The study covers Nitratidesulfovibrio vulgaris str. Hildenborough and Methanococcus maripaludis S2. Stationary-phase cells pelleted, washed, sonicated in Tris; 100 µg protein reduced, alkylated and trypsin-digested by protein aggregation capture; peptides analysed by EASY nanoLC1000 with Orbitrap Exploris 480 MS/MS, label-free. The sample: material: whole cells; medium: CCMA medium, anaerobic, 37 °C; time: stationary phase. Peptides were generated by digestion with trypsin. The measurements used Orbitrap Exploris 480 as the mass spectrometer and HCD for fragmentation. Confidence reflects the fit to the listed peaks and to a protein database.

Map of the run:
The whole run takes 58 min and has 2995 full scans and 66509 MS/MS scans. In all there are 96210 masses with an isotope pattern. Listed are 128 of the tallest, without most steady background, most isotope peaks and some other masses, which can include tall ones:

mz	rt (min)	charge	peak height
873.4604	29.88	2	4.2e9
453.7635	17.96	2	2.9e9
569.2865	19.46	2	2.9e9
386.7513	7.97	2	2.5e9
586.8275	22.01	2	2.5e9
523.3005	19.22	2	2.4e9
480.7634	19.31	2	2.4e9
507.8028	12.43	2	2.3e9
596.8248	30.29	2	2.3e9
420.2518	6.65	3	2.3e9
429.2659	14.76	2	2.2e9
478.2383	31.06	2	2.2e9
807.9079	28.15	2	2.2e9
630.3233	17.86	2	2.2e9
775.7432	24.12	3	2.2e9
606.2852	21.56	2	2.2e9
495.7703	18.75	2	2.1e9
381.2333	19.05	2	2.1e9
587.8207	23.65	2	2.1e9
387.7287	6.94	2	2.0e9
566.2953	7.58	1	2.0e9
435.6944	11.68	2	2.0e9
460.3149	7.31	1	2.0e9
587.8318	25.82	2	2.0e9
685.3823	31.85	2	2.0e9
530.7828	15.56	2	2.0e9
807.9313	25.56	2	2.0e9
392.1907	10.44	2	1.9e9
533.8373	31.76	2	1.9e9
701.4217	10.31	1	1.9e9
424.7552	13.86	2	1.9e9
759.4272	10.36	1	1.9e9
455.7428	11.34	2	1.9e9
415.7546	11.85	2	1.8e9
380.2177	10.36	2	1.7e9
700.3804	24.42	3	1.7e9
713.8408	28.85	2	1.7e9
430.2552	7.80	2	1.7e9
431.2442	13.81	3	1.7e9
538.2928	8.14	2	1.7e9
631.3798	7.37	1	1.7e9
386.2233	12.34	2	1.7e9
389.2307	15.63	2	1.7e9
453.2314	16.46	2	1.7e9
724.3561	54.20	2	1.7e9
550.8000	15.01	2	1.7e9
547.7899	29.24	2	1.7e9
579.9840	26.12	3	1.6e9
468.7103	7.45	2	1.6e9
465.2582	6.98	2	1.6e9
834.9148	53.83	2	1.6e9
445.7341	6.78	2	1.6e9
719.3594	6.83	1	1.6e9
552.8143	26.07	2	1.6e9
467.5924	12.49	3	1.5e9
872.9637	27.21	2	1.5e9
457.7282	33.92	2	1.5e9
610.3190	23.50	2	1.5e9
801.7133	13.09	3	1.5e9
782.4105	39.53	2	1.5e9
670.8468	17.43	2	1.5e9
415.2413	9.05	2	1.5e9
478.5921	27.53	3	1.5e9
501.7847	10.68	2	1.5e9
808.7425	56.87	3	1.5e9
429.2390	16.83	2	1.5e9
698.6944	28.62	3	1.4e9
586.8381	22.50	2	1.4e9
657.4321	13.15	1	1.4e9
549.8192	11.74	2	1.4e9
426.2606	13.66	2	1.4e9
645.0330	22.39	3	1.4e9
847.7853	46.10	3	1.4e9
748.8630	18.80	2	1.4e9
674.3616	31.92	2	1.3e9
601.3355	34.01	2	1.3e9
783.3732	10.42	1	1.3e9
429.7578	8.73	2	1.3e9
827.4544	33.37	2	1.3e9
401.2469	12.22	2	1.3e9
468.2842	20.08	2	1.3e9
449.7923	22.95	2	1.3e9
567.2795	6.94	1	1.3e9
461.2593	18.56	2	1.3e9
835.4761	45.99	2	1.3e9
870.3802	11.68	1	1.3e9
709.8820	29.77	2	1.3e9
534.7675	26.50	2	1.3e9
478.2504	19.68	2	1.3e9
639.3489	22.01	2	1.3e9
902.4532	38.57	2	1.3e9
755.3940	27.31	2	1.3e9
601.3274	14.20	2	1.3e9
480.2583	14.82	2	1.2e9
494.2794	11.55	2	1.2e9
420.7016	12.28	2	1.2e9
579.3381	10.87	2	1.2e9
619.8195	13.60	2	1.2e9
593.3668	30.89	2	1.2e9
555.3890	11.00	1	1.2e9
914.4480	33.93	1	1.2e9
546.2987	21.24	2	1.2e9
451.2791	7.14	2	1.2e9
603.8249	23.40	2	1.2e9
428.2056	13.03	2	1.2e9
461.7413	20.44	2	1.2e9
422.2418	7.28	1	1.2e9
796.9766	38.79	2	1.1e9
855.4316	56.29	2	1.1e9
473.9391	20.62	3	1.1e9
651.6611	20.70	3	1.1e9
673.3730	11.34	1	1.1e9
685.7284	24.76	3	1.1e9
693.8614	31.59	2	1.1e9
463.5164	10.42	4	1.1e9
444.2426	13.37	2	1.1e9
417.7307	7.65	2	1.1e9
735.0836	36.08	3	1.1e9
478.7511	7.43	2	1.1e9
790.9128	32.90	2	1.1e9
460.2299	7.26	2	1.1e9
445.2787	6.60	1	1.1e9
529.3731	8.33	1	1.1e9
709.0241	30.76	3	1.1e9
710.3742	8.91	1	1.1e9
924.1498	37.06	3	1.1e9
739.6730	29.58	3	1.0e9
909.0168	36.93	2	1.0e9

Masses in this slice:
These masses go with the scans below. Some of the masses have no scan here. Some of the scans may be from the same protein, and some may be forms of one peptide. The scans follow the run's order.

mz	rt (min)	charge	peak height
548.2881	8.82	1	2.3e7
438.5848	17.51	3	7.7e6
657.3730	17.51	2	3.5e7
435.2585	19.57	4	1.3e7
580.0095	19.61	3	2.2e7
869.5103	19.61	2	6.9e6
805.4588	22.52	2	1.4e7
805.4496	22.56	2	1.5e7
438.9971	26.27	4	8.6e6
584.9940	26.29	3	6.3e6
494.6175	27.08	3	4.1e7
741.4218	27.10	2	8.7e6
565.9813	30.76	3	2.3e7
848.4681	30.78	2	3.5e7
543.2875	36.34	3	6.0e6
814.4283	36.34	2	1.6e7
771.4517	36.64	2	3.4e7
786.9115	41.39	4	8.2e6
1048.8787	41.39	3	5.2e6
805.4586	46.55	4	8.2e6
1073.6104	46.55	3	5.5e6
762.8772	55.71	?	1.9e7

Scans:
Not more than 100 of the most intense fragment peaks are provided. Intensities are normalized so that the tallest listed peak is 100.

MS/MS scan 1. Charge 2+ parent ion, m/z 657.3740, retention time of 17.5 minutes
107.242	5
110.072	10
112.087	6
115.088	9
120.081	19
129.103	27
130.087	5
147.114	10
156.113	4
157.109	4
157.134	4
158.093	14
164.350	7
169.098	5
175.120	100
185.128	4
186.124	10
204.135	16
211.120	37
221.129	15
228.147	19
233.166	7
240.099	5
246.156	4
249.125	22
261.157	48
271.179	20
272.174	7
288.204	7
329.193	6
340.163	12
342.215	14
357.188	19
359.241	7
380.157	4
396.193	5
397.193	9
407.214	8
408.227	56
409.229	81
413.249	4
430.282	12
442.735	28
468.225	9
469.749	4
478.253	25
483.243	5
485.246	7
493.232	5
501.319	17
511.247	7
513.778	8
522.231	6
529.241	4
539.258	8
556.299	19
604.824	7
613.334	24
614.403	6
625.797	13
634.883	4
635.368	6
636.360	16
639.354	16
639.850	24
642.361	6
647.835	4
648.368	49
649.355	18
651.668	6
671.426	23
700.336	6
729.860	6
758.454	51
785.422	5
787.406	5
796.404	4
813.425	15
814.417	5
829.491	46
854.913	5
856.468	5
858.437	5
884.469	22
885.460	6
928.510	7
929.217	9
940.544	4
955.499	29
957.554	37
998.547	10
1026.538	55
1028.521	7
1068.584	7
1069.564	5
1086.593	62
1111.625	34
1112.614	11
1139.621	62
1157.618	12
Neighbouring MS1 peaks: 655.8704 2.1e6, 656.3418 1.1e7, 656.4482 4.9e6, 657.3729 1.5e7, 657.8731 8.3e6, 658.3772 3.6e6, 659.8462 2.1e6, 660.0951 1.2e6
Call: AREQASGLAAALR
Certainty: 99%
From: uroporphyrinogen-III C-methyltransferase (DVU_0734, Q72E45, Nitratidesulfovibrio vulgaris)
Peak assignments:
ion	m/z
immonium R-NH3	112.087
y1-H2O	157.109
internal LA-CO	157.134
y1-NH3	158.093
y1	175.120
internal LA	185.128
b2-NH3	211.120
b2	228.147
y2-NH3	271.179
y2	288.204
a3	329.193
b3-NH3	340.163
y3-NH3	342.215
b3	357.188
y3	359.241
b8^2+	407.214
y4-NH3	413.249
y4	430.282
b9^2+	442.735
b4-NH3	468.225
b10^2+	478.253
b4	485.246
y5	501.319
b11^2+	513.778
b5-NH3	539.258
y12-NH3^2+	613.334
y6	614.403
prec-H2O^2+	648.368
y7	671.426
b7	700.336
y8	758.454
b8-NH3	796.404
b8	813.425
y9	829.491
a9	856.468
b9	884.469
b10	955.499
y10	957.554
a11	998.547
b11	1026.538
y11-H2O	1068.584
y11-NH3	1069.564
y11	1086.593
a12	1111.625
b12	1139.621

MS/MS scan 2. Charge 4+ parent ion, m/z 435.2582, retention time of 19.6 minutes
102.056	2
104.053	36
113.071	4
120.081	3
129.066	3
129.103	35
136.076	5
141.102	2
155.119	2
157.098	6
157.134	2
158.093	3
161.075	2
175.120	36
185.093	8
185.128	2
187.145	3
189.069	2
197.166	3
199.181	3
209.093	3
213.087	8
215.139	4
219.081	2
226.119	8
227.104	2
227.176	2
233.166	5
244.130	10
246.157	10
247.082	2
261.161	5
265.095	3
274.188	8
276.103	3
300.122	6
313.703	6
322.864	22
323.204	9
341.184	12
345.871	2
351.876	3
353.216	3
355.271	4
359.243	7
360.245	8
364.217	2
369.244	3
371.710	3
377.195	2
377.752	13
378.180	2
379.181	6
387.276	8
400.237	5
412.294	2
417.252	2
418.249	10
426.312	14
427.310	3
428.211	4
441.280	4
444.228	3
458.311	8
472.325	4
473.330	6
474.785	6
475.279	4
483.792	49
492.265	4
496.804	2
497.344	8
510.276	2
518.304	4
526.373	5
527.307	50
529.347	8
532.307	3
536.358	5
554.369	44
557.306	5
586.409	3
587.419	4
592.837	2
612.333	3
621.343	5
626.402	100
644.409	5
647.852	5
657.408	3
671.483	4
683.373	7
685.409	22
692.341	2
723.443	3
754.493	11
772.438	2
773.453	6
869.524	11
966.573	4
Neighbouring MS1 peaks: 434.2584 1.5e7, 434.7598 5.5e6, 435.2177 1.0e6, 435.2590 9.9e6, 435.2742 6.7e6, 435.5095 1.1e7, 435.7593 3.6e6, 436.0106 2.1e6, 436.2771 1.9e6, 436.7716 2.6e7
Call: KLIAAGMSPDKPAALVR
Certainty: 99%
From: uroporphyrinogen-III C-methyltransferase (DVU_0734, Q72E45, Nitratidesulfovibrio vulgaris)
Peak assignments:
ion	m/z
immonium M	104.053
internal AG	129.066
internal SP-CO	157.098
internal IA-CO	157.134
y1-NH3	158.093
internal GM-CO	161.075
y1	175.120
internal SP	185.093
internal IA	185.128
internal GM	189.069
internal LI-CO	199.181
internal PD	213.087
internal MS	219.081
internal LI	227.176
internal DK	244.130
y2	274.188
internal GMS	276.103
internal SPD	300.122
y6^2+	313.703
y9^3+	322.864
internal PDK	341.184
y10^3+	351.876
internal PAAL	353.216
b3	355.271
y7^2+	377.752
y3	387.276
b4	426.312
y4-NH3	441.280
y4	458.311
y9-H2O^2+	474.785
y9-NH3^2+	475.279
y9^2+	483.792
b5	497.344
y10-H2O^2+	518.304
a6	526.373
y10^2+	527.307
y5	529.347
b6-H2O	536.358
b6	554.369
y12-H2O^2+	612.333
y12^2+	621.343
y6	626.402
y13-H2O^2+	647.852
y14-H2O^2+	683.373
b7	685.409
y7	754.493
b8	772.438
b16-H2O^2+	773.453
y8	869.524
y9	966.573

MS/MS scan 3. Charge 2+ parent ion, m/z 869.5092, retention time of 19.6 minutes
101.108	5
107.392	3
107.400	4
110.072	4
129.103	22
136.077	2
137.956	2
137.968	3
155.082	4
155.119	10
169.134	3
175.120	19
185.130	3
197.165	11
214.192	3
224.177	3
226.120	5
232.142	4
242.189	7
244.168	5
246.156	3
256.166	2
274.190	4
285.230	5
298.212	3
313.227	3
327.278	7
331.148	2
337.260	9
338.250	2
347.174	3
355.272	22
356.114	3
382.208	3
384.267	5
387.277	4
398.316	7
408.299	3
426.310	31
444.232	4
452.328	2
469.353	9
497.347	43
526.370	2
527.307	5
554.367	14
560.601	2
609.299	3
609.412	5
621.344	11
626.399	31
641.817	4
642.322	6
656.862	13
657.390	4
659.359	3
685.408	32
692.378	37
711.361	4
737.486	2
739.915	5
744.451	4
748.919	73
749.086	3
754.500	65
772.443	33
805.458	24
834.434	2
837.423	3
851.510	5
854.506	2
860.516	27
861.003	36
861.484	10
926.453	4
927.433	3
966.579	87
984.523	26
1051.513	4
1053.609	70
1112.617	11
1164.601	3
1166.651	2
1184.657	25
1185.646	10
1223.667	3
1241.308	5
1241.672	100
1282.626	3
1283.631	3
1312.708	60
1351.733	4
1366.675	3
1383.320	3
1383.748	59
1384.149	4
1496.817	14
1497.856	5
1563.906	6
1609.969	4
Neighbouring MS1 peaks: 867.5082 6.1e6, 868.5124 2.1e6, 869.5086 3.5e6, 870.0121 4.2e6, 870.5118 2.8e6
The same neutral mass as scan 2, in a different charge state and at about the same time. Recurring here: scan 2's y1, y2, y3, y6, y7, y9, y10^2+ and y12^2+.
Call: KLIAAGMSPDKPAALVR
Certainty: 99%
From: uroporphyrinogen-III C-methyltransferase (DVU_0734, Q72E45, Nitratidesulfovibrio vulgaris)
Peak assignments:
ion	m/z
a1	101.108
y1	175.120
internal IA	185.130
a2	214.192
b2-H2O	224.177
b2	242.189
internal IAA	256.166
y2	274.190
internal LIA	298.212
a3	327.278
internal AAGM	331.148
b3-H2O	337.260
b3-NH3	338.250
b3	355.272
y3	387.277
a4	398.316
b4-H2O	408.299
b4	426.310
a5	469.353
b5	497.347
a6	526.370
y10^2+	527.307
b6	554.367
y12^2+	621.344
y6	626.399
y13^2+	656.862
b7	685.408
y14^2+	692.378
y15-H2O^2+	739.915
a8	744.451
y15^2+	748.919
y7	754.500
b8	772.443
y16^2+	805.458
y8-H2O	851.510
prec-H2O^2+	860.516
prec-NH3^2+	861.003
y9	966.579
b10	984.523
y10	1053.609
b11	1112.617
y11-H2O	1166.651
y11	1184.657
y12-H2O	1223.667
y12	1241.672
y13	1312.708
b14	1351.733
y14	1383.748
y15	1496.817
b16	1563.906

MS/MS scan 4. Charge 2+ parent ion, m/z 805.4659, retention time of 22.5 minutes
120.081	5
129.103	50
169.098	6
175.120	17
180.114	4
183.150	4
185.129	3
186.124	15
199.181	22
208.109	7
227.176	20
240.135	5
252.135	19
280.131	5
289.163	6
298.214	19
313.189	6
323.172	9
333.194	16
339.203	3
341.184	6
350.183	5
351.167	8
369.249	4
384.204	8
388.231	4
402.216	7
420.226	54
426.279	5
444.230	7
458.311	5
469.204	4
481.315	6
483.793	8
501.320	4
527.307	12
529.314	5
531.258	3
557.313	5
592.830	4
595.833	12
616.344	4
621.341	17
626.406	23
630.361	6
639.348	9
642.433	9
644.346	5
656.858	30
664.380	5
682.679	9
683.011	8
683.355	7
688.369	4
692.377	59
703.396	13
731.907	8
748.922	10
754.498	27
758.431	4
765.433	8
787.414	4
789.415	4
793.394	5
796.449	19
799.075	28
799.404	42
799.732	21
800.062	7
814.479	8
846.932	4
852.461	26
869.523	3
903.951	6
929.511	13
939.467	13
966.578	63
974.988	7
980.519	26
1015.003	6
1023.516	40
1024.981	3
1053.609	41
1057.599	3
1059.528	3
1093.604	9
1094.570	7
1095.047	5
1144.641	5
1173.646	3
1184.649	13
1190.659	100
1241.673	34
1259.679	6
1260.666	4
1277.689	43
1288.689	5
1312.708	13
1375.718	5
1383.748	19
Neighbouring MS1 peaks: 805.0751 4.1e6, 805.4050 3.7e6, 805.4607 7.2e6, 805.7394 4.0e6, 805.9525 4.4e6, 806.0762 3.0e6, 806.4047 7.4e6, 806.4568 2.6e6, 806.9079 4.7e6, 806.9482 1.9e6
Compared with scan 2, the neutral mass is about 128.09 Da lighter. Shared peaks include scan 2's y4, y6, y7, y8, y9, y9^2+, y10^2+ and y12^2+. Shifted by that mass: that scan's b5 to 369.249 (b4 here), b7 to 557.313 (b6 here), b8 to 644.346 (b7 here).
Call: LIAAGMSPDKPAALVR
Certainty: 99%
From: uroporphyrinogen-III C-methyltransferase (DVU_0734, Q72E45, Nitratidesulfovibrio vulgaris)
Peak assignments:
ion	m/z
y1	175.120
a2	199.181
b2	227.176
internal PAA	240.135
b3	298.214
internal IAAG	313.189
internal PDK	341.184
b4	369.249
y4	458.311
y9^2+	483.793
y10^2+	527.307
b6	557.313
y11^2+	592.830
y12^2+	621.341
y6	626.406
b7	644.346
y13^2+	656.858
y14^2+	692.377
y15^2+	748.922
y7	754.498
prec-H2O^2+	796.449
y8	869.523
y9	966.578
y10	1053.609
y11	1184.649
y12	1241.673
y13	1312.708
y14	1383.748
Probable second peptide in the scan: FGKSPIQSTYLVNR, 2+, precursor 805.44. Ions: y2 289.163, b3 333.194, y3 388.231, b4 420.226, y4 501.320, b6 630.361, y5 664.380, y6 765.433, y7 852.461, y8 980.519, y9 1093.604, y10 1190.659, y11 1277.689

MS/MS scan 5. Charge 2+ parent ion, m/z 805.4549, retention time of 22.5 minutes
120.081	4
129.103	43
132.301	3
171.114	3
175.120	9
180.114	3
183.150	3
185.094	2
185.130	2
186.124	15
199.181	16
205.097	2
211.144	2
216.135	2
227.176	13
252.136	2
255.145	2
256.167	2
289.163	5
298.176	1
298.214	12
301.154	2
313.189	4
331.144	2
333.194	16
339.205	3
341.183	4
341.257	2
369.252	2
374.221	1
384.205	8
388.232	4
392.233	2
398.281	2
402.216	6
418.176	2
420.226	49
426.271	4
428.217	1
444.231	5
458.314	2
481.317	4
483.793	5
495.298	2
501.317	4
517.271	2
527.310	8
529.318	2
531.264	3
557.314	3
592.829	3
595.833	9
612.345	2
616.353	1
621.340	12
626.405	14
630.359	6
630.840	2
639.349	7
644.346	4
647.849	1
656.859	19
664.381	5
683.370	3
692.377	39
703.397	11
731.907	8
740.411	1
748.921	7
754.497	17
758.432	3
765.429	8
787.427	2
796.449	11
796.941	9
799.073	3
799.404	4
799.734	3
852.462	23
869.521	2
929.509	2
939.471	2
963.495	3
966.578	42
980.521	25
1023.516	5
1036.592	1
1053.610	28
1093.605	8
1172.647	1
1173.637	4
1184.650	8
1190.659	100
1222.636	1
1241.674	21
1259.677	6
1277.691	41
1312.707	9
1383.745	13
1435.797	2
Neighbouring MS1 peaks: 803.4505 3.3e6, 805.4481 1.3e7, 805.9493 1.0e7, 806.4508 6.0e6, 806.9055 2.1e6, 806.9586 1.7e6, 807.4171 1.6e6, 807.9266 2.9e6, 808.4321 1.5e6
The same precursor as scan 4 and at about the same time. The peaks in common include scan 4's y11^2+, y12, y12^2+, y13, y13^2+, y14, y14^2+ and y15^2+.
Call: LIAAGMSPDKPAALVR
Certainty: 90%
From: uroporphyrinogen-III C-methyltransferase (DVU_0734, Q72E45, Nitratidesulfovibrio vulgaris)
Peak assignments:
ion	m/z
y1	175.120
a2	199.181
b2	227.176
internal IAA	256.167
b3	298.214
internal IAAG	313.189
internal AAGM	331.144
internal PDK	341.183
a4	341.257
b4	369.252
b5	426.271
internal SPDK	428.217
y4	458.314
y9^2+	483.793
y10^2+	527.310
a6	529.318
b6	557.314
y11^2+	592.829
a7	616.353
y12^2+	621.340
y6	626.405
b7	644.346
y13-H2O^2+	647.849
y13^2+	656.859
y14-H2O^2+	683.370
y14^2+	692.377
y15-NH3^2+	740.411
y15^2+	748.921
y7	754.497
prec-H2O^2+	796.449
y8	869.521
y9	966.578
y10-NH3	1036.592
y10	1053.610
y11	1184.650
y12	1241.674
y13	1312.707
y14	1383.745
b15	1435.797
Probable second peptide in the scan: FGKSPIQSTYLVNR, 2+, precursor 805.44. Ions: b2 205.097, y2 289.163, b3 333.194, y3 388.232, b4 420.226, y4 501.317, y5 664.381, y6 765.429, y7 852.462, y8 980.521, y9 1093.605, y10 1190.659, y11 1277.691

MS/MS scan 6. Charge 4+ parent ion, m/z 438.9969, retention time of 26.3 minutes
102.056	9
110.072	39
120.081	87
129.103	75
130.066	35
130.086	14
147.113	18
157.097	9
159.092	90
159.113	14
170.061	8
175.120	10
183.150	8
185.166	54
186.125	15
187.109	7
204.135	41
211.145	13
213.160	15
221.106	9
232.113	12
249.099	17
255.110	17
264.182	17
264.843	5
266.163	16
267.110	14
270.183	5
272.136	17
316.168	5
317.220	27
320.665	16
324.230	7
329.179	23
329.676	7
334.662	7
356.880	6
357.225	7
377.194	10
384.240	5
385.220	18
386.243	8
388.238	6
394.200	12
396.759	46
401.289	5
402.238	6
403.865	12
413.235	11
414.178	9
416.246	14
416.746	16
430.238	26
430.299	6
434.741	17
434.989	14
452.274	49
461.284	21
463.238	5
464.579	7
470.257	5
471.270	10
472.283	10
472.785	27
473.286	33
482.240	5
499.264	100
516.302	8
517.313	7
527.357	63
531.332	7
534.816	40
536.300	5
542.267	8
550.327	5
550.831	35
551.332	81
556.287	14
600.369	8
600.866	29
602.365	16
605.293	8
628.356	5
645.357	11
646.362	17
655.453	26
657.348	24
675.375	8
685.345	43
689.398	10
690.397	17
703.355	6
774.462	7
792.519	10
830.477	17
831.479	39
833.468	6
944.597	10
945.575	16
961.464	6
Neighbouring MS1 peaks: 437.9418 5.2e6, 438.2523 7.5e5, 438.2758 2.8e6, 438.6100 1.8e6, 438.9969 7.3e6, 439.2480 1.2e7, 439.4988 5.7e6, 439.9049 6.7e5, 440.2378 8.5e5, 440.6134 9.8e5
Call: DRLNWFEHKPLLGK
Certainty: 99%
From: uroporphyrinogen-III C-methyltransferase (DVU_0734, Q72E45, Nitratidesulfovibrio vulgaris)
Peak assignments:
ion	m/z
immonium E	102.056
immonium H	110.072
immonium F	120.081
y1-H2O	129.103
y1-NH3	130.086
y1	147.113
immonium W	159.092
y3^2+	159.113
internal PL-CO	183.150
y2-H2O	186.125
y2-NH3	187.109
y2	204.135
internal PL	211.145
internal EH-H2O	249.099
b2-NH3	255.110
y5^2+	264.182
y7^3+	264.843
internal HK	266.163
internal EH	267.110
b2	272.136
y3	317.220
internal PLL	324.230
b5-NH3^2+	334.662
y9^3+	356.880
a3	357.225
internal RLN	384.240
b3	385.220
y7^2+	396.759
internal FEH	414.178
prec-NH3^4+	434.741
prec-NH3^4+ isotope	434.989
y8-H2O^2+	452.274
y8^2+	461.284
a4	471.270
b4-NH3	482.240
b4	499.264
y5	527.357
y9^2+	534.816
b9-NH3^2+	605.293
y6	655.453
a5	657.348
b5	685.345
y7	792.519
b7	961.464
Probable second peptide in the scan: LVGVIGKEDLLR, 3+, precursor 437.94. Ions: y1 175.120, b2 213.160, b3 270.183, y3 401.289, y5 645.357, y7 830.477

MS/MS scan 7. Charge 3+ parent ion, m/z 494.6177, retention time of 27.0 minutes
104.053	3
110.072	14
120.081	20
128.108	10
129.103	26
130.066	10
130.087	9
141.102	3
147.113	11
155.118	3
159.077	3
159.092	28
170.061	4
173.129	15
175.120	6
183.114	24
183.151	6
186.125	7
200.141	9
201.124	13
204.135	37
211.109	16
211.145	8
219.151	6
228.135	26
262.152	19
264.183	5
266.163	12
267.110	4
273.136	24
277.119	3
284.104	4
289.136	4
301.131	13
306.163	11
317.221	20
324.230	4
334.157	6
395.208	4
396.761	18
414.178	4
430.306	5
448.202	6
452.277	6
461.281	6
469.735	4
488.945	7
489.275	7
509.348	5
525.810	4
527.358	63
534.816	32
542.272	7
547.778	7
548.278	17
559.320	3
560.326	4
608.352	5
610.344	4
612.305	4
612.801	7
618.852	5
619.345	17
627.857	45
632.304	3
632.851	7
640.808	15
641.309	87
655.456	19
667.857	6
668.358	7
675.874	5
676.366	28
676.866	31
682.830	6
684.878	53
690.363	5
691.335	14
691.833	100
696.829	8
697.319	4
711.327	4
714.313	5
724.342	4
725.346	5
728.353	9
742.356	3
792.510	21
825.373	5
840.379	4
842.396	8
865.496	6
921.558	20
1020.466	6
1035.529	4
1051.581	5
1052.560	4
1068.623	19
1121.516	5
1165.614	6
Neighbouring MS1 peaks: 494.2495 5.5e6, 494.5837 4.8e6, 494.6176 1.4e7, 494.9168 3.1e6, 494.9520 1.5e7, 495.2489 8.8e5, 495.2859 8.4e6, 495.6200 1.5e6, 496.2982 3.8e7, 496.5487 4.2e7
Compared with scan 6, the neutral mass is about 271.13 Da lighter. The peaks in common include that scan's y3, y5, y5^2+, y6, y7, y7^2+, y8^2+ and y9^2+. Shifted by that mass: that scan's b4 to 228.135 (b2 here).
Call: LNWFEHKPLLGK
Certainty: 99%
From: uroporphyrinogen-III C-methyltransferase (DVU_0734, Q72E45, Nitratidesulfovibrio vulgaris)
Peak assignments:
ion	m/z
immonium H	110.072
immonium F	120.081
y1-H2O	129.103
y1-NH3	130.087
y1	147.113
immonium W	159.092
internal PL-CO	183.151
y2-H2O	186.125
a2	200.141
y2	204.135
b2-NH3	211.109
internal PL	211.145
b2	228.135
y5^2+	264.183
internal HK	266.163
internal EH	267.110
internal NW-CO	273.136
internal FE	277.119
internal NW	301.131
internal WF-CO	306.163
y3	317.221
internal PLL	324.230
internal WF	334.157
internal EHK	395.208
y7^2+	396.761
internal FEH	414.178
y4	430.306
internal NWF	448.202
y8-H2O^2+	452.277
y8^2+	461.281
b7-NH3^2+	469.735
prec-NH3^3+	488.945
prec-NH3^3+ isotope	489.275
y9-H2O^2+	525.810
y5	527.358
y9^2+	534.816
internal FEHK	542.272
y10-H2O^2+	618.852
y10-NH3^2+	619.345
y10^2+	627.857
y6	655.456
y11-H2O^2+	675.874
y11-NH3^2+	676.366
y11-NH3^2+ isotope	676.866
y11^2+	684.878
y7	792.510
y8	921.558
y9	1068.623
b9	1165.614

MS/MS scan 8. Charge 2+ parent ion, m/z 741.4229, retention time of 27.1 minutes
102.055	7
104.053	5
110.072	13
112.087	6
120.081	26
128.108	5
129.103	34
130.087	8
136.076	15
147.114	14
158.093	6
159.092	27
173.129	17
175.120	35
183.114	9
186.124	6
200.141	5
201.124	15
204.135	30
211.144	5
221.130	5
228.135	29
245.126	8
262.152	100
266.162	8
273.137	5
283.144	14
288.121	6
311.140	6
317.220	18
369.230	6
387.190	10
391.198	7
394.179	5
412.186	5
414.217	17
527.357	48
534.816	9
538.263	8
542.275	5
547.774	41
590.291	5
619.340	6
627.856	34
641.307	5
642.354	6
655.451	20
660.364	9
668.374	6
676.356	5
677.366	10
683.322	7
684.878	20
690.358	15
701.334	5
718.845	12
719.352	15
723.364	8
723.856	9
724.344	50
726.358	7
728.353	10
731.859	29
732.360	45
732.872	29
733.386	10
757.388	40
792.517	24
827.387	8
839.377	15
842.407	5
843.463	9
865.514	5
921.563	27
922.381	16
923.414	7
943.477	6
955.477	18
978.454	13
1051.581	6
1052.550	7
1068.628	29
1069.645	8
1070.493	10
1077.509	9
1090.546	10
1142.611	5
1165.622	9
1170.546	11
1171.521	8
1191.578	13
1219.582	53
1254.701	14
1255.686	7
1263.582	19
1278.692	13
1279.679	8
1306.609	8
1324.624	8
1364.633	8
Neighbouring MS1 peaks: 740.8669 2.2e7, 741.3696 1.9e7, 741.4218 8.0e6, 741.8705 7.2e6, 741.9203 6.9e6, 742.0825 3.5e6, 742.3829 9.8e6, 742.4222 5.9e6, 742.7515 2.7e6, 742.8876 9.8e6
Same neutral mass as scan 7, in a different charge state and at about the same time. The peaks in common include that scan's y5, y6, y7, y8, y9, y9^2+, y10^2+ and y11^2+.
Call: LNWFEHKPLLGK
Certainty: 99%
From: uroporphyrinogen-III C-methyltransferase (DVU_0734, Q72E45, Nitratidesulfovibrio vulgaris)
Peak assignments:
ion	m/z
immonium E	102.055
immonium H	110.072
immonium F	120.081
y1-H2O	129.103
y1-NH3	130.087
y1	147.114
immonium W	159.092
y2-H2O	186.124
a2	200.141
y2	204.135
b2	228.135
y3	317.220
b3	414.217
y5	527.357
y9^2+	534.816
internal FEHK	542.275
y10-NH3^2+	619.340
y10^2+	627.856
y6	655.451
b11^2+	668.374
y11-NH3^2+	676.356
y11^2+	684.878
y7	792.517
b6	827.387
y8	921.563
b7	955.477
b8	1052.550
y9	1068.628
b9	1165.622
y10	1254.701
b10	1278.692
Probable second peptide in the scan: VTGEVRDWFESR, 2+, precursor 740.87. Ions: y1 175.120, b2 201.124, y2 262.152, b4 387.190, y3 391.198, y4 538.263, y5 724.344, b7 757.388, y6 839.377, b10 1219.582, b11 1306.609

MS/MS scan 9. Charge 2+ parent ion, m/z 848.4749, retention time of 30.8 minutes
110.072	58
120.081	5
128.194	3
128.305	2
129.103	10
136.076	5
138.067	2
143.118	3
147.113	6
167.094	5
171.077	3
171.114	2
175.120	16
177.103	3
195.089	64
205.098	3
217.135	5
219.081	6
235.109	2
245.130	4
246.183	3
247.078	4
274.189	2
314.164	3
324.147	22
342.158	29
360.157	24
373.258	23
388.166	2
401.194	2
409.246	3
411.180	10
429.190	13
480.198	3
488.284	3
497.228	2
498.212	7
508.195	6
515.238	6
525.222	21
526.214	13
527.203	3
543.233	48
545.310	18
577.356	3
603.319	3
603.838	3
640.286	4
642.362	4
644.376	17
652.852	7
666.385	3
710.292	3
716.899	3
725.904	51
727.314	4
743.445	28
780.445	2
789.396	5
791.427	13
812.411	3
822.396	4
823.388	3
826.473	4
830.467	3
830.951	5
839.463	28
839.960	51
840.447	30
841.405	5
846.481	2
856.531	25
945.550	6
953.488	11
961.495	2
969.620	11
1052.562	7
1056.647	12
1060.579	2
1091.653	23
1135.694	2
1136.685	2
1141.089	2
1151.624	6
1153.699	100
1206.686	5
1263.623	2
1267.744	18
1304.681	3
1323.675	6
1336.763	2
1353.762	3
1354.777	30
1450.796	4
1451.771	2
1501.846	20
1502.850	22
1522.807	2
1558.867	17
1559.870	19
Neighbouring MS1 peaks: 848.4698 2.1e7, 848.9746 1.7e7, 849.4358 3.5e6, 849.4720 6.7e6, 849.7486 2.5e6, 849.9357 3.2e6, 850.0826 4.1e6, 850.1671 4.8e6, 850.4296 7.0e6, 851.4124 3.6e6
Call: HGFSNPSLIVVGDVVR
Certainty: 90%
From: uroporphyrinogen-III C-methyltransferase (DVU_0734, Q72E45, Nitratidesulfovibrio vulgaris)
Peak assignments:
ion	m/z
immonium H	110.072
immonium F	120.081
a2	167.094
y1	175.120
internal GF-CO	177.103
b2	195.089
internal GF	205.098
internal FS	235.109
y2	274.189
a3	314.164
b3-H2O	324.147
b3	342.158
y3	373.258
a4	401.194
b4-H2O	411.180
b4	429.190
y4	488.284
a5	515.238
b5-H2O	525.222
b5	543.233
y5	545.310
y11^2+	577.356
b6	640.286
y6	644.376
b7-NH3	710.292
b7	727.314
y7	743.445
b8-H2O	822.396
prec-H2O^2+	839.463
prec-NH3^2+	839.960
y8	856.531
b9	953.488
y9	969.620
b10	1052.562
y10	1056.647
y11-H2O	1135.694
b11	1151.624
y11	1153.699
y12	1267.744
b13	1323.675
y13-H2O	1336.763
y13	1354.777
y14	1501.846
y14 isotope	1502.850
y15	1558.867
y15 isotope	1559.870

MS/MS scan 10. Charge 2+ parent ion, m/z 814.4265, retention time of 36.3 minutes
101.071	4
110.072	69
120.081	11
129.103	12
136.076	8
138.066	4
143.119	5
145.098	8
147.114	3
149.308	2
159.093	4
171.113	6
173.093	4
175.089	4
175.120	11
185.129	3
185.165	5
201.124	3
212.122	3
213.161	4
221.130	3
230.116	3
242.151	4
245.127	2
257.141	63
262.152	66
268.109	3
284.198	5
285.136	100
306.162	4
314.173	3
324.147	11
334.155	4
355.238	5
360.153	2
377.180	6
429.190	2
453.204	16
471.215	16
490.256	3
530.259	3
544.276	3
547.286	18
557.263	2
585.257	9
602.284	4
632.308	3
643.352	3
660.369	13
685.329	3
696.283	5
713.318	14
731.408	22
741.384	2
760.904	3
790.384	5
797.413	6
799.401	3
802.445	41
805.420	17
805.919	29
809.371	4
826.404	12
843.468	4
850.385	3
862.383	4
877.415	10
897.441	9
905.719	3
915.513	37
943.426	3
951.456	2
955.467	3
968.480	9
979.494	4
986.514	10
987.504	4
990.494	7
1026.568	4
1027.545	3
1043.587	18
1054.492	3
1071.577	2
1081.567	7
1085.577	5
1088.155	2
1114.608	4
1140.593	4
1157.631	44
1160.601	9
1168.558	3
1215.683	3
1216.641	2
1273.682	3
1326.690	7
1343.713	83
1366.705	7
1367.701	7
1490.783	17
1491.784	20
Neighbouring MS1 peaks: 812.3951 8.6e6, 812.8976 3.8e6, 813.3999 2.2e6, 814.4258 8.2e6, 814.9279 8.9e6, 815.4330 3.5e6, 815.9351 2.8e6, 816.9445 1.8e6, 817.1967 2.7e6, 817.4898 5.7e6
Call: HFWNQLAALGLDSR
Certainty: 99%
From: uroporphyrinogen-III C-methyltransferase (DVU_0734, Q72E45, Nitratidesulfovibrio vulgaris)
Peak assignments:
ion	m/z
immonium Q	101.071
immonium H	110.072
immonium F	120.081
internal LG-CO	143.119
immonium W	159.093
internal LG	171.113
y1	175.120
internal LA	185.129
internal QL	242.151
y2-NH3	245.127
a2	257.141
y2	262.152
internal LGL	284.198
b2	285.136
internal FW-CO	306.162
internal FW	334.155
internal ALGL	355.238
y3-NH3	360.153
y3	377.180
internal WNQ	429.190
b3-H2O	453.204
b3	471.215
y5-NH3	530.259
y5	547.286
a4	557.263
b4	585.257
y6	660.369
b5	713.318
y7	731.408
y8	802.445
prec-H2O^2+	805.420
prec-H2O^2+ isotope	805.919
b6-NH3	809.371
b6	826.404
b7	897.441
b8-NH3	951.456
b8	968.480
y10-NH3	1026.568
y10	1043.587
b9	1081.567
y11	1157.631
y12-NH3	1326.690
y12	1343.713
b12	1366.705
b12 isotope	1367.701
y13	1490.783
y13 isotope	1491.784

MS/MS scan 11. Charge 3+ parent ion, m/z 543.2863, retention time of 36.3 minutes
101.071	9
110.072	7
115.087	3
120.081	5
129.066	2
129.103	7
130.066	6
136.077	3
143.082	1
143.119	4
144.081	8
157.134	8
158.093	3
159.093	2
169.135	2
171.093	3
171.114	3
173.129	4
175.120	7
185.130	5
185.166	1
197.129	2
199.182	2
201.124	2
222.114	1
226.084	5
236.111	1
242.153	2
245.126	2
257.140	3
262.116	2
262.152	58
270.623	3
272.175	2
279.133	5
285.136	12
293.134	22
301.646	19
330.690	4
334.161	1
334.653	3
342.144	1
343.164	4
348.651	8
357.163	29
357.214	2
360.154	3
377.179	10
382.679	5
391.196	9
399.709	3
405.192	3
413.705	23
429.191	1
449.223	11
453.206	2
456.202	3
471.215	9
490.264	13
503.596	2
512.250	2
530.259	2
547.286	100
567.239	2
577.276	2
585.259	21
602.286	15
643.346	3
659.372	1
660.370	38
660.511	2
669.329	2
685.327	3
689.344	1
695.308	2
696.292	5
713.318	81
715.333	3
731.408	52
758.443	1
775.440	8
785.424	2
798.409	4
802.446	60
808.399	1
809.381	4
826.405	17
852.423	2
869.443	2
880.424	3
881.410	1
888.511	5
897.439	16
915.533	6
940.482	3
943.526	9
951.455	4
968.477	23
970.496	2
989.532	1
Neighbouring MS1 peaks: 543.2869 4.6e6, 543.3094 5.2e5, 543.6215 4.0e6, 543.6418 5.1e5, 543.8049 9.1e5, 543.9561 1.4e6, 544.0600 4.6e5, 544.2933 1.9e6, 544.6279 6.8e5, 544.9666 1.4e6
The same neutral mass as scan 10, at another charge and at about the same time. Shared peaks include that scan's b8, y1, y2, y3, y5, y6, y7 and y8.
Call: HFWNQLAALGLDSR
Certainty: 99%
From: uroporphyrinogen-III C-methyltransferase (DVU_0734, Q72E45, Nitratidesulfovibrio vulgaris)
Peak assignments:
ion	m/z
immonium Q	101.071
immonium H	110.072
internal AA-CO	115.087
immonium F	120.081
internal AA	143.082
internal LG-CO	143.119
internal LA-CO	157.134
y1-NH3	158.093
immonium W	159.093
internal LG	171.114
y1	175.120
internal LA	185.130
b3^2+	236.111
internal QL	242.153
y2-NH3	245.126
a2	257.140
y2	262.152
b2	285.136
b4^2+	293.134
y6^2+	330.690
b5-NH3^2+	348.651
b5^2+	357.163
y3-NH3	360.154
y3	377.179
b6-NH3^2+	405.192
b6^2+	413.705
internal WNQ	429.191
b7^2+	449.223
b3-H2O	453.206
b3	471.215
y4	490.264
y5-NH3	530.259
y5	547.286
b4	585.259
y6-NH3	643.346
y6	660.370
a5	685.327
b5-H2O	695.308
b5-NH3	696.292
b5	713.318
y7	731.408
y8-NH3	785.424
a6	798.409
y8	802.446
b6-H2O	808.399
b6-NH3	809.381
b6	826.405
a7	869.443
b7	897.439
y9	915.533
a8	940.482
b8-NH3	951.455
b8	968.477

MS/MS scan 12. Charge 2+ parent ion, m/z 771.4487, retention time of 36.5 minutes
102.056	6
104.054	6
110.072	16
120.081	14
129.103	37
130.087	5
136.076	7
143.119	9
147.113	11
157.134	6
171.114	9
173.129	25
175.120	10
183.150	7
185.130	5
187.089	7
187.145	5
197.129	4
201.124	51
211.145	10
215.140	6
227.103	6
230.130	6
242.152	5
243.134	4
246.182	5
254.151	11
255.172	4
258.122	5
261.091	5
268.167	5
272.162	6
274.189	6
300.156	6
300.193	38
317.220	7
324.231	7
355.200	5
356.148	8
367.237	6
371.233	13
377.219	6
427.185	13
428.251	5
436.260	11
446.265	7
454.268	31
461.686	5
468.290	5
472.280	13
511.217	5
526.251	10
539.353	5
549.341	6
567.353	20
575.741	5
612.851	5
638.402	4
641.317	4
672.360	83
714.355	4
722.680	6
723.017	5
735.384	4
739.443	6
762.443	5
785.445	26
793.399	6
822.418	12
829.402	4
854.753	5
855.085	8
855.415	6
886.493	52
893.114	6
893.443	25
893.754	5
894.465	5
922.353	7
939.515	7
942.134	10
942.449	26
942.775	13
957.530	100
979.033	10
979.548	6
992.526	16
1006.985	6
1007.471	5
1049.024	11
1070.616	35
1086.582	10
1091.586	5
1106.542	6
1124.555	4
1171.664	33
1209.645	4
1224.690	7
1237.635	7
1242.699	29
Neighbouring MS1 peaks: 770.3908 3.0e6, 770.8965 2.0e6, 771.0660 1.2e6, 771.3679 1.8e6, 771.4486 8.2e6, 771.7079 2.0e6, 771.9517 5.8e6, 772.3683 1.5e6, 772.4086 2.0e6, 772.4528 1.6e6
Call: SLVATIATLPEEAVK
Certainty: 99%
From: uroporphyrinogen-III C-methyltransferase (DVU_0734, Q72E45, Nitratidesulfovibrio vulgaris)
Peak assignments:
ion	m/z
immonium E	102.056
y1-H2O	129.103
y1-NH3	130.087
internal VA-CO	143.119
y1	147.113
internal IA-CO	157.134
internal VA	171.114
a2	173.129
internal LP-CO	183.150
internal IA	185.130
internal TI-CO	187.145
internal TI-H2O	197.129
b2	201.124
internal LP	211.145
internal TI	215.140
internal PE	227.103
y2	246.182
internal VAT-H2O	254.151
internal VAT	272.162
internal EAV	300.156
b3	300.193
y3	317.220
internal PEE	356.148
b4	371.233
internal PEEA	427.185
y4-H2O	428.251
y4	446.265
b5-H2O	454.268
b5	472.280
internal PEEAV	526.251
b6-H2O	567.353
y12-H2O^2+	612.851
y6	672.360
b8-H2O	739.443
prec-H2O^2+	762.443
y7	785.445
y8	886.493
y9-H2O	939.515
y9	957.530
y10	1070.616
y11	1171.664
y12-H2O	1224.690
y12	1242.699

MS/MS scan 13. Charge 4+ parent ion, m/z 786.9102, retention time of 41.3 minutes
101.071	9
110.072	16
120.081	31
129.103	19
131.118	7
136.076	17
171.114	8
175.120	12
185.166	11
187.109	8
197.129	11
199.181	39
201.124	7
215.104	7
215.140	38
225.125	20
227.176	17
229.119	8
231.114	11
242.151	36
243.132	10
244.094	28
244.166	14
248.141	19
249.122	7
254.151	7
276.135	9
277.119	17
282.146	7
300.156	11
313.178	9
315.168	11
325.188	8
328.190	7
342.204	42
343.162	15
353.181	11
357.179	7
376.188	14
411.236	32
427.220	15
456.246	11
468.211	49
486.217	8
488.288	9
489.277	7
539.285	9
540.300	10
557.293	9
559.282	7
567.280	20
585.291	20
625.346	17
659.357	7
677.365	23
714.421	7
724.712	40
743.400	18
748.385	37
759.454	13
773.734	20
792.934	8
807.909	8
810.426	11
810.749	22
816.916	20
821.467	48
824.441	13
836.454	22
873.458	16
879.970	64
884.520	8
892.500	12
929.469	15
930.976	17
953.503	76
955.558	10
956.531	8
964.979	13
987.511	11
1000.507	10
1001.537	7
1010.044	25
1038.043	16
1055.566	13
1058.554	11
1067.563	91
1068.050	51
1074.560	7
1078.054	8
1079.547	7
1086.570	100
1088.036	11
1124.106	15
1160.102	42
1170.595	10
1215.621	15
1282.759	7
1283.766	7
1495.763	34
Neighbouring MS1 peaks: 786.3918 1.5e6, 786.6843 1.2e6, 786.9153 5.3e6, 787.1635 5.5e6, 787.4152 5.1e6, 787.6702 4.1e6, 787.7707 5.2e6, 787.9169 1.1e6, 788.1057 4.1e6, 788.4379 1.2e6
Call: ELGADVIQFPTIDIHPLDDYAPVHEAIR
Certainty: 99%
From: uroporphyrinogen-III C-methyltransferase (DVU_0734, Q72E45, Nitratidesulfovibrio vulgaris)
Peak assignments:
ion	m/z
immonium Q	101.071
immonium H	110.072
immonium F	120.081
immonium Y	136.076
internal LG	171.114
y1	175.120
internal DV-CO	187.109
internal PV	197.129
internal ID-CO	201.124
internal DV	215.104
a2	215.140
b2-H2O	225.125
internal ID	229.119
internal IQ	242.151
b2	243.132
internal GAD	244.094
internal QF-CO	248.141
internal QF	276.135
b3-H2O	282.146
b3	300.156
y5^2+	313.178
internal DVI	328.190
internal GADV	343.162
b4-H2O	353.181
internal LGAD	357.179
y7^2+	411.236
internal PTID	427.220
internal DVIQ	456.246
b5-H2O	468.211
b5	486.217
y4	488.288
a6	557.293
b6-H2O	567.280
b6	585.291
y5	625.346
internal PTIDIH	677.365
y19^3+	724.712
y13^2+	748.385
y20^3+	773.734
y14-H2O^2+	807.909
y14^2+	816.916
y7	821.467
y15^2+	873.458
y8	892.500
b25^3+	929.469
y16^2+	930.976
y17^2+	987.511
y18^2+	1038.043
y9	1055.566
y19-NH3^2+	1078.054
y19^2+	1086.570
y20^2+	1160.102
y10	1170.595
y21-NH3^2+	1215.621
y13	1495.763
Probable second peptide in the scan: LLDLFSSVSEGEKAGLSGVLNPK, 3+, precursor 787.43. Ions: b2 227.176, y2 244.166, b3 342.204, y7 714.421, y9 884.520, y10 955.558

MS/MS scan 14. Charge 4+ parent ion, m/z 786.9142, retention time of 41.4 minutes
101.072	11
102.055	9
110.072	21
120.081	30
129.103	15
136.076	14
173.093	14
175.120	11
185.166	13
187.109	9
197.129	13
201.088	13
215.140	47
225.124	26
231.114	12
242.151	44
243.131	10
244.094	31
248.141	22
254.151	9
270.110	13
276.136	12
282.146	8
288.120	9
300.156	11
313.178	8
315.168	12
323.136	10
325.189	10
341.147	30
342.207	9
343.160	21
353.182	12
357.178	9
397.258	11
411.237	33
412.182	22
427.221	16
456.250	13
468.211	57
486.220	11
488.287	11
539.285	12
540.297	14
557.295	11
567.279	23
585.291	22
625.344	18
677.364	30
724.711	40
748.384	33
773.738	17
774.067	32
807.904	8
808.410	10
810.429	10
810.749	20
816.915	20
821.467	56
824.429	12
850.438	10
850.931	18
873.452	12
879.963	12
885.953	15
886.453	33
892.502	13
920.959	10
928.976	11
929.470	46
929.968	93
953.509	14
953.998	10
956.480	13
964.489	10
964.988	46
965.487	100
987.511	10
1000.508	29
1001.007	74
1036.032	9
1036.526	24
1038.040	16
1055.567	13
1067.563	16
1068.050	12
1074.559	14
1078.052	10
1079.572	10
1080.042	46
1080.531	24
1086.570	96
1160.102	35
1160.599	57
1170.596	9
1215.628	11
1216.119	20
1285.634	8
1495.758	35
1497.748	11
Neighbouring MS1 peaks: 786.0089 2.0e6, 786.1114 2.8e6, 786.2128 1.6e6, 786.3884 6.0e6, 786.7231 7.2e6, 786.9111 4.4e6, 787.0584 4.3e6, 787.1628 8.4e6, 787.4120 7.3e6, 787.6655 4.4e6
Same precursor as scan 13 and at about the same time. Recurring here: that scan's y14^2+, y15^2+, y17^2+, y18^2+, y19^2+, y19^3+, y20^2+ and y20^3+.
Call: ELGADVIQFPTIDIHPLDDYAPVHEAIR
Certainty: 99%
From: uroporphyrinogen-III C-methyltransferase (DVU_0734, Q72E45, Nitratidesulfovibrio vulgaris)
Peak assignments:
ion	m/z
immonium Q	101.072
a1	102.055
immonium H	110.072
immonium F	120.081
immonium Y	136.076
internal EA-CO	173.093
y1	175.120
internal PV	197.129
internal EA	201.088
a2	215.140
b2-H2O	225.124
internal IQ	242.151
b2	243.131
internal GAD	244.094
internal QF-CO	248.141
internal QF	276.136
b3-H2O	282.146
b3	300.156
y5^2+	313.178
internal IDI	342.207
b4-H2O	353.182
internal LGAD	357.178
y7^2+	411.237
internal PTID	427.221
internal DVIQ	456.250
b5-H2O	468.211
b5	486.220
y4	488.287
a6	557.295
b6-H2O	567.279
b6	585.291
y5	625.344
internal PTIDIH	677.364
y19^3+	724.711
y13^2+	748.384
y20^3+	773.738
y20^3+ isotope	774.067
y14-H2O^2+	807.904
b8-H2O	808.410
y14^2+	816.915
y7	821.467
y15^2+	873.452
b24^3+	886.453
y8	892.502
b25^3+	929.470
b9-NH3	956.480
y17^2+	987.511
b19-H2O^2+	1036.526
y18^2+	1038.040
y9	1055.567
y19-NH3^2+	1078.052
y19^2+	1086.570
y20^2+	1160.102
y20^2+ isotope	1160.599
y10	1170.596
y21-NH3^2+	1215.628
y11	1285.634
y13	1495.758

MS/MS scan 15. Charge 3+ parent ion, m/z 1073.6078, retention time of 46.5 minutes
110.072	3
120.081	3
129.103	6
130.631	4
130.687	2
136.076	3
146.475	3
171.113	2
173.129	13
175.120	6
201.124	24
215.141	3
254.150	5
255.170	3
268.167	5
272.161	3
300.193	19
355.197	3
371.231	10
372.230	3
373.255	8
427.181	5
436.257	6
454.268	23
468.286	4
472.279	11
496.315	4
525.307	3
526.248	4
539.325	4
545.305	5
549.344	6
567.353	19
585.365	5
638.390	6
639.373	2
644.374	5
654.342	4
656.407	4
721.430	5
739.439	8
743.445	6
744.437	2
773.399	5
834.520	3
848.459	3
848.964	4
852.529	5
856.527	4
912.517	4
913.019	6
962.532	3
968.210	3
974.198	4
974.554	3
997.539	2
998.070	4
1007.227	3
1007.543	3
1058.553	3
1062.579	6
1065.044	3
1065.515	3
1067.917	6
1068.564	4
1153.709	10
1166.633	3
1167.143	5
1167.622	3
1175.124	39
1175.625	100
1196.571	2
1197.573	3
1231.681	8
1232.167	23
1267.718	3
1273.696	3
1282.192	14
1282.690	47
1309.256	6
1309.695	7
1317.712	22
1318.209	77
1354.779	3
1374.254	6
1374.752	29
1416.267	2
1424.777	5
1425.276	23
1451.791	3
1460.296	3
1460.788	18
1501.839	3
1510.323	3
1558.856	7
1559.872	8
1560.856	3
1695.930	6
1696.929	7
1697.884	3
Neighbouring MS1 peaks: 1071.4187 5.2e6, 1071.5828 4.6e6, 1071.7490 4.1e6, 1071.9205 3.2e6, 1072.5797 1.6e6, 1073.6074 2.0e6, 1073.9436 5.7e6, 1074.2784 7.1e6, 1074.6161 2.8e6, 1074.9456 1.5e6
Compared with scan 9, the neutral mass is about 1522.87 Da heavier. The peaks in common include that scan's y6, y7, y8, y11, y12, y13, y14 and y15.
Call: SLVATIATLPEEAVKHGFSNPSLIVVGDVVR
Certainty: 99%
From: uroporphyrinogen-III C-methyltransferase (DVU_0734, Q72E45, Nitratidesulfovibrio vulgaris)
Peak assignments:
ion	m/z
immonium H	110.072
immonium F	120.081
a2	173.129
y1	175.120
b2	201.124
internal VAT-H2O	254.150
internal VAT	272.161
b3	300.193
b4	371.231
y7^2+	372.230
y3	373.255
internal PEEA	427.181
b5-H2O	454.268
b5	472.279
y5	545.305
b6-H2O	567.353
b6	585.365
b7-H2O	638.390
y6	644.374
b7	656.407
b8-H2O	739.439
y7	743.445
y16^2+	848.459
y16^2+ isotope	848.964
b9-H2O	852.529
y8	856.527
y17^2+	912.517
y17^2+ isotope	913.019
prec-NH3^3+	1067.917
y11	1153.709
y22-NH3^2+	1166.633
y22-NH3^2+ isotope	1167.143
y22^2+	1175.124
y22^2+ isotope	1175.625
y23^2+	1231.681
y12	1267.718
y24-NH3^2+	1273.696
y24^2+	1282.192
y25^2+	1317.712
y13	1354.779
y26^2+	1374.254
y27-NH3^2+	1416.267
y27^2+	1424.777
y28-NH3^2+	1451.791
y28^2+	1460.296
y14	1501.839
y15	1558.856
y15 isotope	1559.872
y16	1695.930
y16 isotope	1696.929

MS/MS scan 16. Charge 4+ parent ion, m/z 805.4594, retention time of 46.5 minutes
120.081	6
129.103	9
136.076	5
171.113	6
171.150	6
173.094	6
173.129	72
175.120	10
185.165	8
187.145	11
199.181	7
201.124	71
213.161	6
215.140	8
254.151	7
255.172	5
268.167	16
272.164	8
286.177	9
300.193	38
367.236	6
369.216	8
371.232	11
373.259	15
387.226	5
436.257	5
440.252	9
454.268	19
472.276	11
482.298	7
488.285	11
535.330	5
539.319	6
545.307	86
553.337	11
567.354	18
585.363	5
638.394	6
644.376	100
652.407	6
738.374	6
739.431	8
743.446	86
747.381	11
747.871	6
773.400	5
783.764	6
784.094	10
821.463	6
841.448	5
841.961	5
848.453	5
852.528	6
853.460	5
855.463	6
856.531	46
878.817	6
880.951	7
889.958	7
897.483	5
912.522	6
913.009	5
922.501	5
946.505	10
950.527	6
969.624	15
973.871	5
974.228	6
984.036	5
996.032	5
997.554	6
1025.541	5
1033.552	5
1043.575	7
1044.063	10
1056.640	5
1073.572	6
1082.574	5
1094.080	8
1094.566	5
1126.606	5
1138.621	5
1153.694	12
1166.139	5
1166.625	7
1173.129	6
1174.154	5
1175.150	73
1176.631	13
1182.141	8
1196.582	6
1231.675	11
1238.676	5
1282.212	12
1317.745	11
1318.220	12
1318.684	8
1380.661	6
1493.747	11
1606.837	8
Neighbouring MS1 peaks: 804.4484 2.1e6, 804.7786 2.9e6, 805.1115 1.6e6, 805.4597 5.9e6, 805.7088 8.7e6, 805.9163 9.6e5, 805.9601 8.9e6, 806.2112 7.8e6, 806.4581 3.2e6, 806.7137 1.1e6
The same neutral mass as scan 15, in a different charge state and at about the same time. Shared peaks include scan 15's y7, y8, y11, y16^2+, y17^2+, y22^2+, y23^2+ and y24^2+.
Call: SLVATIATLPEEAVKHGFSNPSLIVVGDVVR
Certainty: 99%
From: uroporphyrinogen-III C-methyltransferase (DVU_0734, Q72E45, Nitratidesulfovibrio vulgaris)
Peak assignments:
ion	m/z
immonium F	120.081
internal VA	171.113
internal AT	173.094
a2	173.129
y1	175.120
internal LV-CO	185.165
internal TI-CO	187.145
b2	201.124
internal LV	213.161
internal TI	215.140
internal VAT-H2O	254.151
internal ATI-H2O	268.167
internal VAT	272.164
internal ATI	286.177
b3	300.193
b4	371.232
y3	373.259
internal TIAT	387.226
b5-H2O	454.268
b5	472.276
y4	488.285
y5	545.307
b6-H2O	567.354
b6	585.363
b7-H2O	638.394
y6	644.376
b8-H2O	739.431
y7	743.446
y22^3+	783.764
y22^3+ isotope	784.094
y23^3+	821.463
y16^2+	848.453
b9-H2O	852.528
y8	856.531
y25^3+	878.817
y17^2+	912.522
y9	969.624
y28^3+	973.871
y19^2+	997.554
b20^2+	1033.552
y10	1056.640
b21-NH3^2+	1073.572
y21^2+	1126.606
y11	1153.694
y22-H2O^2+	1166.139
y22-NH3^2+	1166.625
b23-H2O^2+	1173.129
y22^2+	1175.150
b23^2+	1182.141
y23^2+	1231.675
b24^2+	1238.676
y24^2+	1282.212

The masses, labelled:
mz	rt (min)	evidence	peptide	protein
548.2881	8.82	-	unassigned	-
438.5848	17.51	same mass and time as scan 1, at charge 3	AREQASGLAAALR	uroporphyrinogen-III C-methyltransferase (Q72E45)
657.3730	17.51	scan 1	AREQASGLAAALR	uroporphyrinogen-III C-methyltransferase (Q72E45)
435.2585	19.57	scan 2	KLIAAGMSPDKPAALVR	uroporphyrinogen-III C-methyltransferase (Q72E45)
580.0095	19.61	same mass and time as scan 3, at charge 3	KLIAAGMSPDKPAALVR	uroporphyrinogen-III C-methyltransferase (Q72E45)
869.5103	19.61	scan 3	KLIAAGMSPDKPAALVR	uroporphyrinogen-III C-methyltransferase (Q72E45)
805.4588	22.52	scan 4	LIAAGMSPDKPAALVR	uroporphyrinogen-III C-methyltransferase (Q72E45)
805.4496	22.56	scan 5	LIAAGMSPDKPAALVR	uroporphyrinogen-III C-methyltransferase (Q72E45)
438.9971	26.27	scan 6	DRLNWFEHKPLLGK	uroporphyrinogen-III C-methyltransferase (Q72E45)
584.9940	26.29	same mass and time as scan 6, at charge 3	DRLNWFEHKPLLGK	uroporphyrinogen-III C-methyltransferase (Q72E45)
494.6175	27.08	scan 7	LNWFEHKPLLGK	uroporphyrinogen-III C-methyltransferase (Q72E45)
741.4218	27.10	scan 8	LNWFEHKPLLGK	uroporphyrinogen-III C-methyltransferase (Q72E45)
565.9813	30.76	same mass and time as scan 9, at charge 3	HGFSNPSLIVVGDVVR	uroporphyrinogen-III C-methyltransferase (Q72E45)
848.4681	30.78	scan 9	HGFSNPSLIVVGDVVR	uroporphyrinogen-III C-methyltransferase (Q72E45)
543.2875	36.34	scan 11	HFWNQLAALGLDSR	uroporphyrinogen-III C-methyltransferase (Q72E45)
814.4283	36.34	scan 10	HFWNQLAALGLDSR	uroporphyrinogen-III C-methyltransferase (Q72E45)
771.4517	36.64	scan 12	SLVATIATLPEEAVK	uroporphyrinogen-III C-methyltransferase (Q72E45)
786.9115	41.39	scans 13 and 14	ELGADVIQFPTIDIHPLDDYAPVHEAIR	uroporphyrinogen-III C-methyltransferase (Q72E45)
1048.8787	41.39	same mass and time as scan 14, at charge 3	ELGADVIQFPTIDIHPLDDYAPVHEAIR	uroporphyrinogen-III C-methyltransferase (Q72E45)
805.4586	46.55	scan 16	SLVATIATLPEEAVKHGFSNPSLIVVGDVVR	uroporphyrinogen-III C-methyltransferase (Q72E45)
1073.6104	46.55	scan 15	SLVATIATLPEEAVKHGFSNPSLIVVGDVVR	uroporphyrinogen-III C-methyltransferase (Q72E45)
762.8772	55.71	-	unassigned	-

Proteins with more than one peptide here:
- Scans 1, 2, 3, 4, 5, 6, 7, 8, 9, 10, 11, 12, 13, 14, 15 and 16: 10 peptides of uroporphyrinogen-III C-methyltransferase (DVU_0734, Q72E45, Nitratidesulfovibrio vulgaris). These scans cover residues 181-197, 206-236, 239-252, 259-299 and 317-330 of its 503 residues.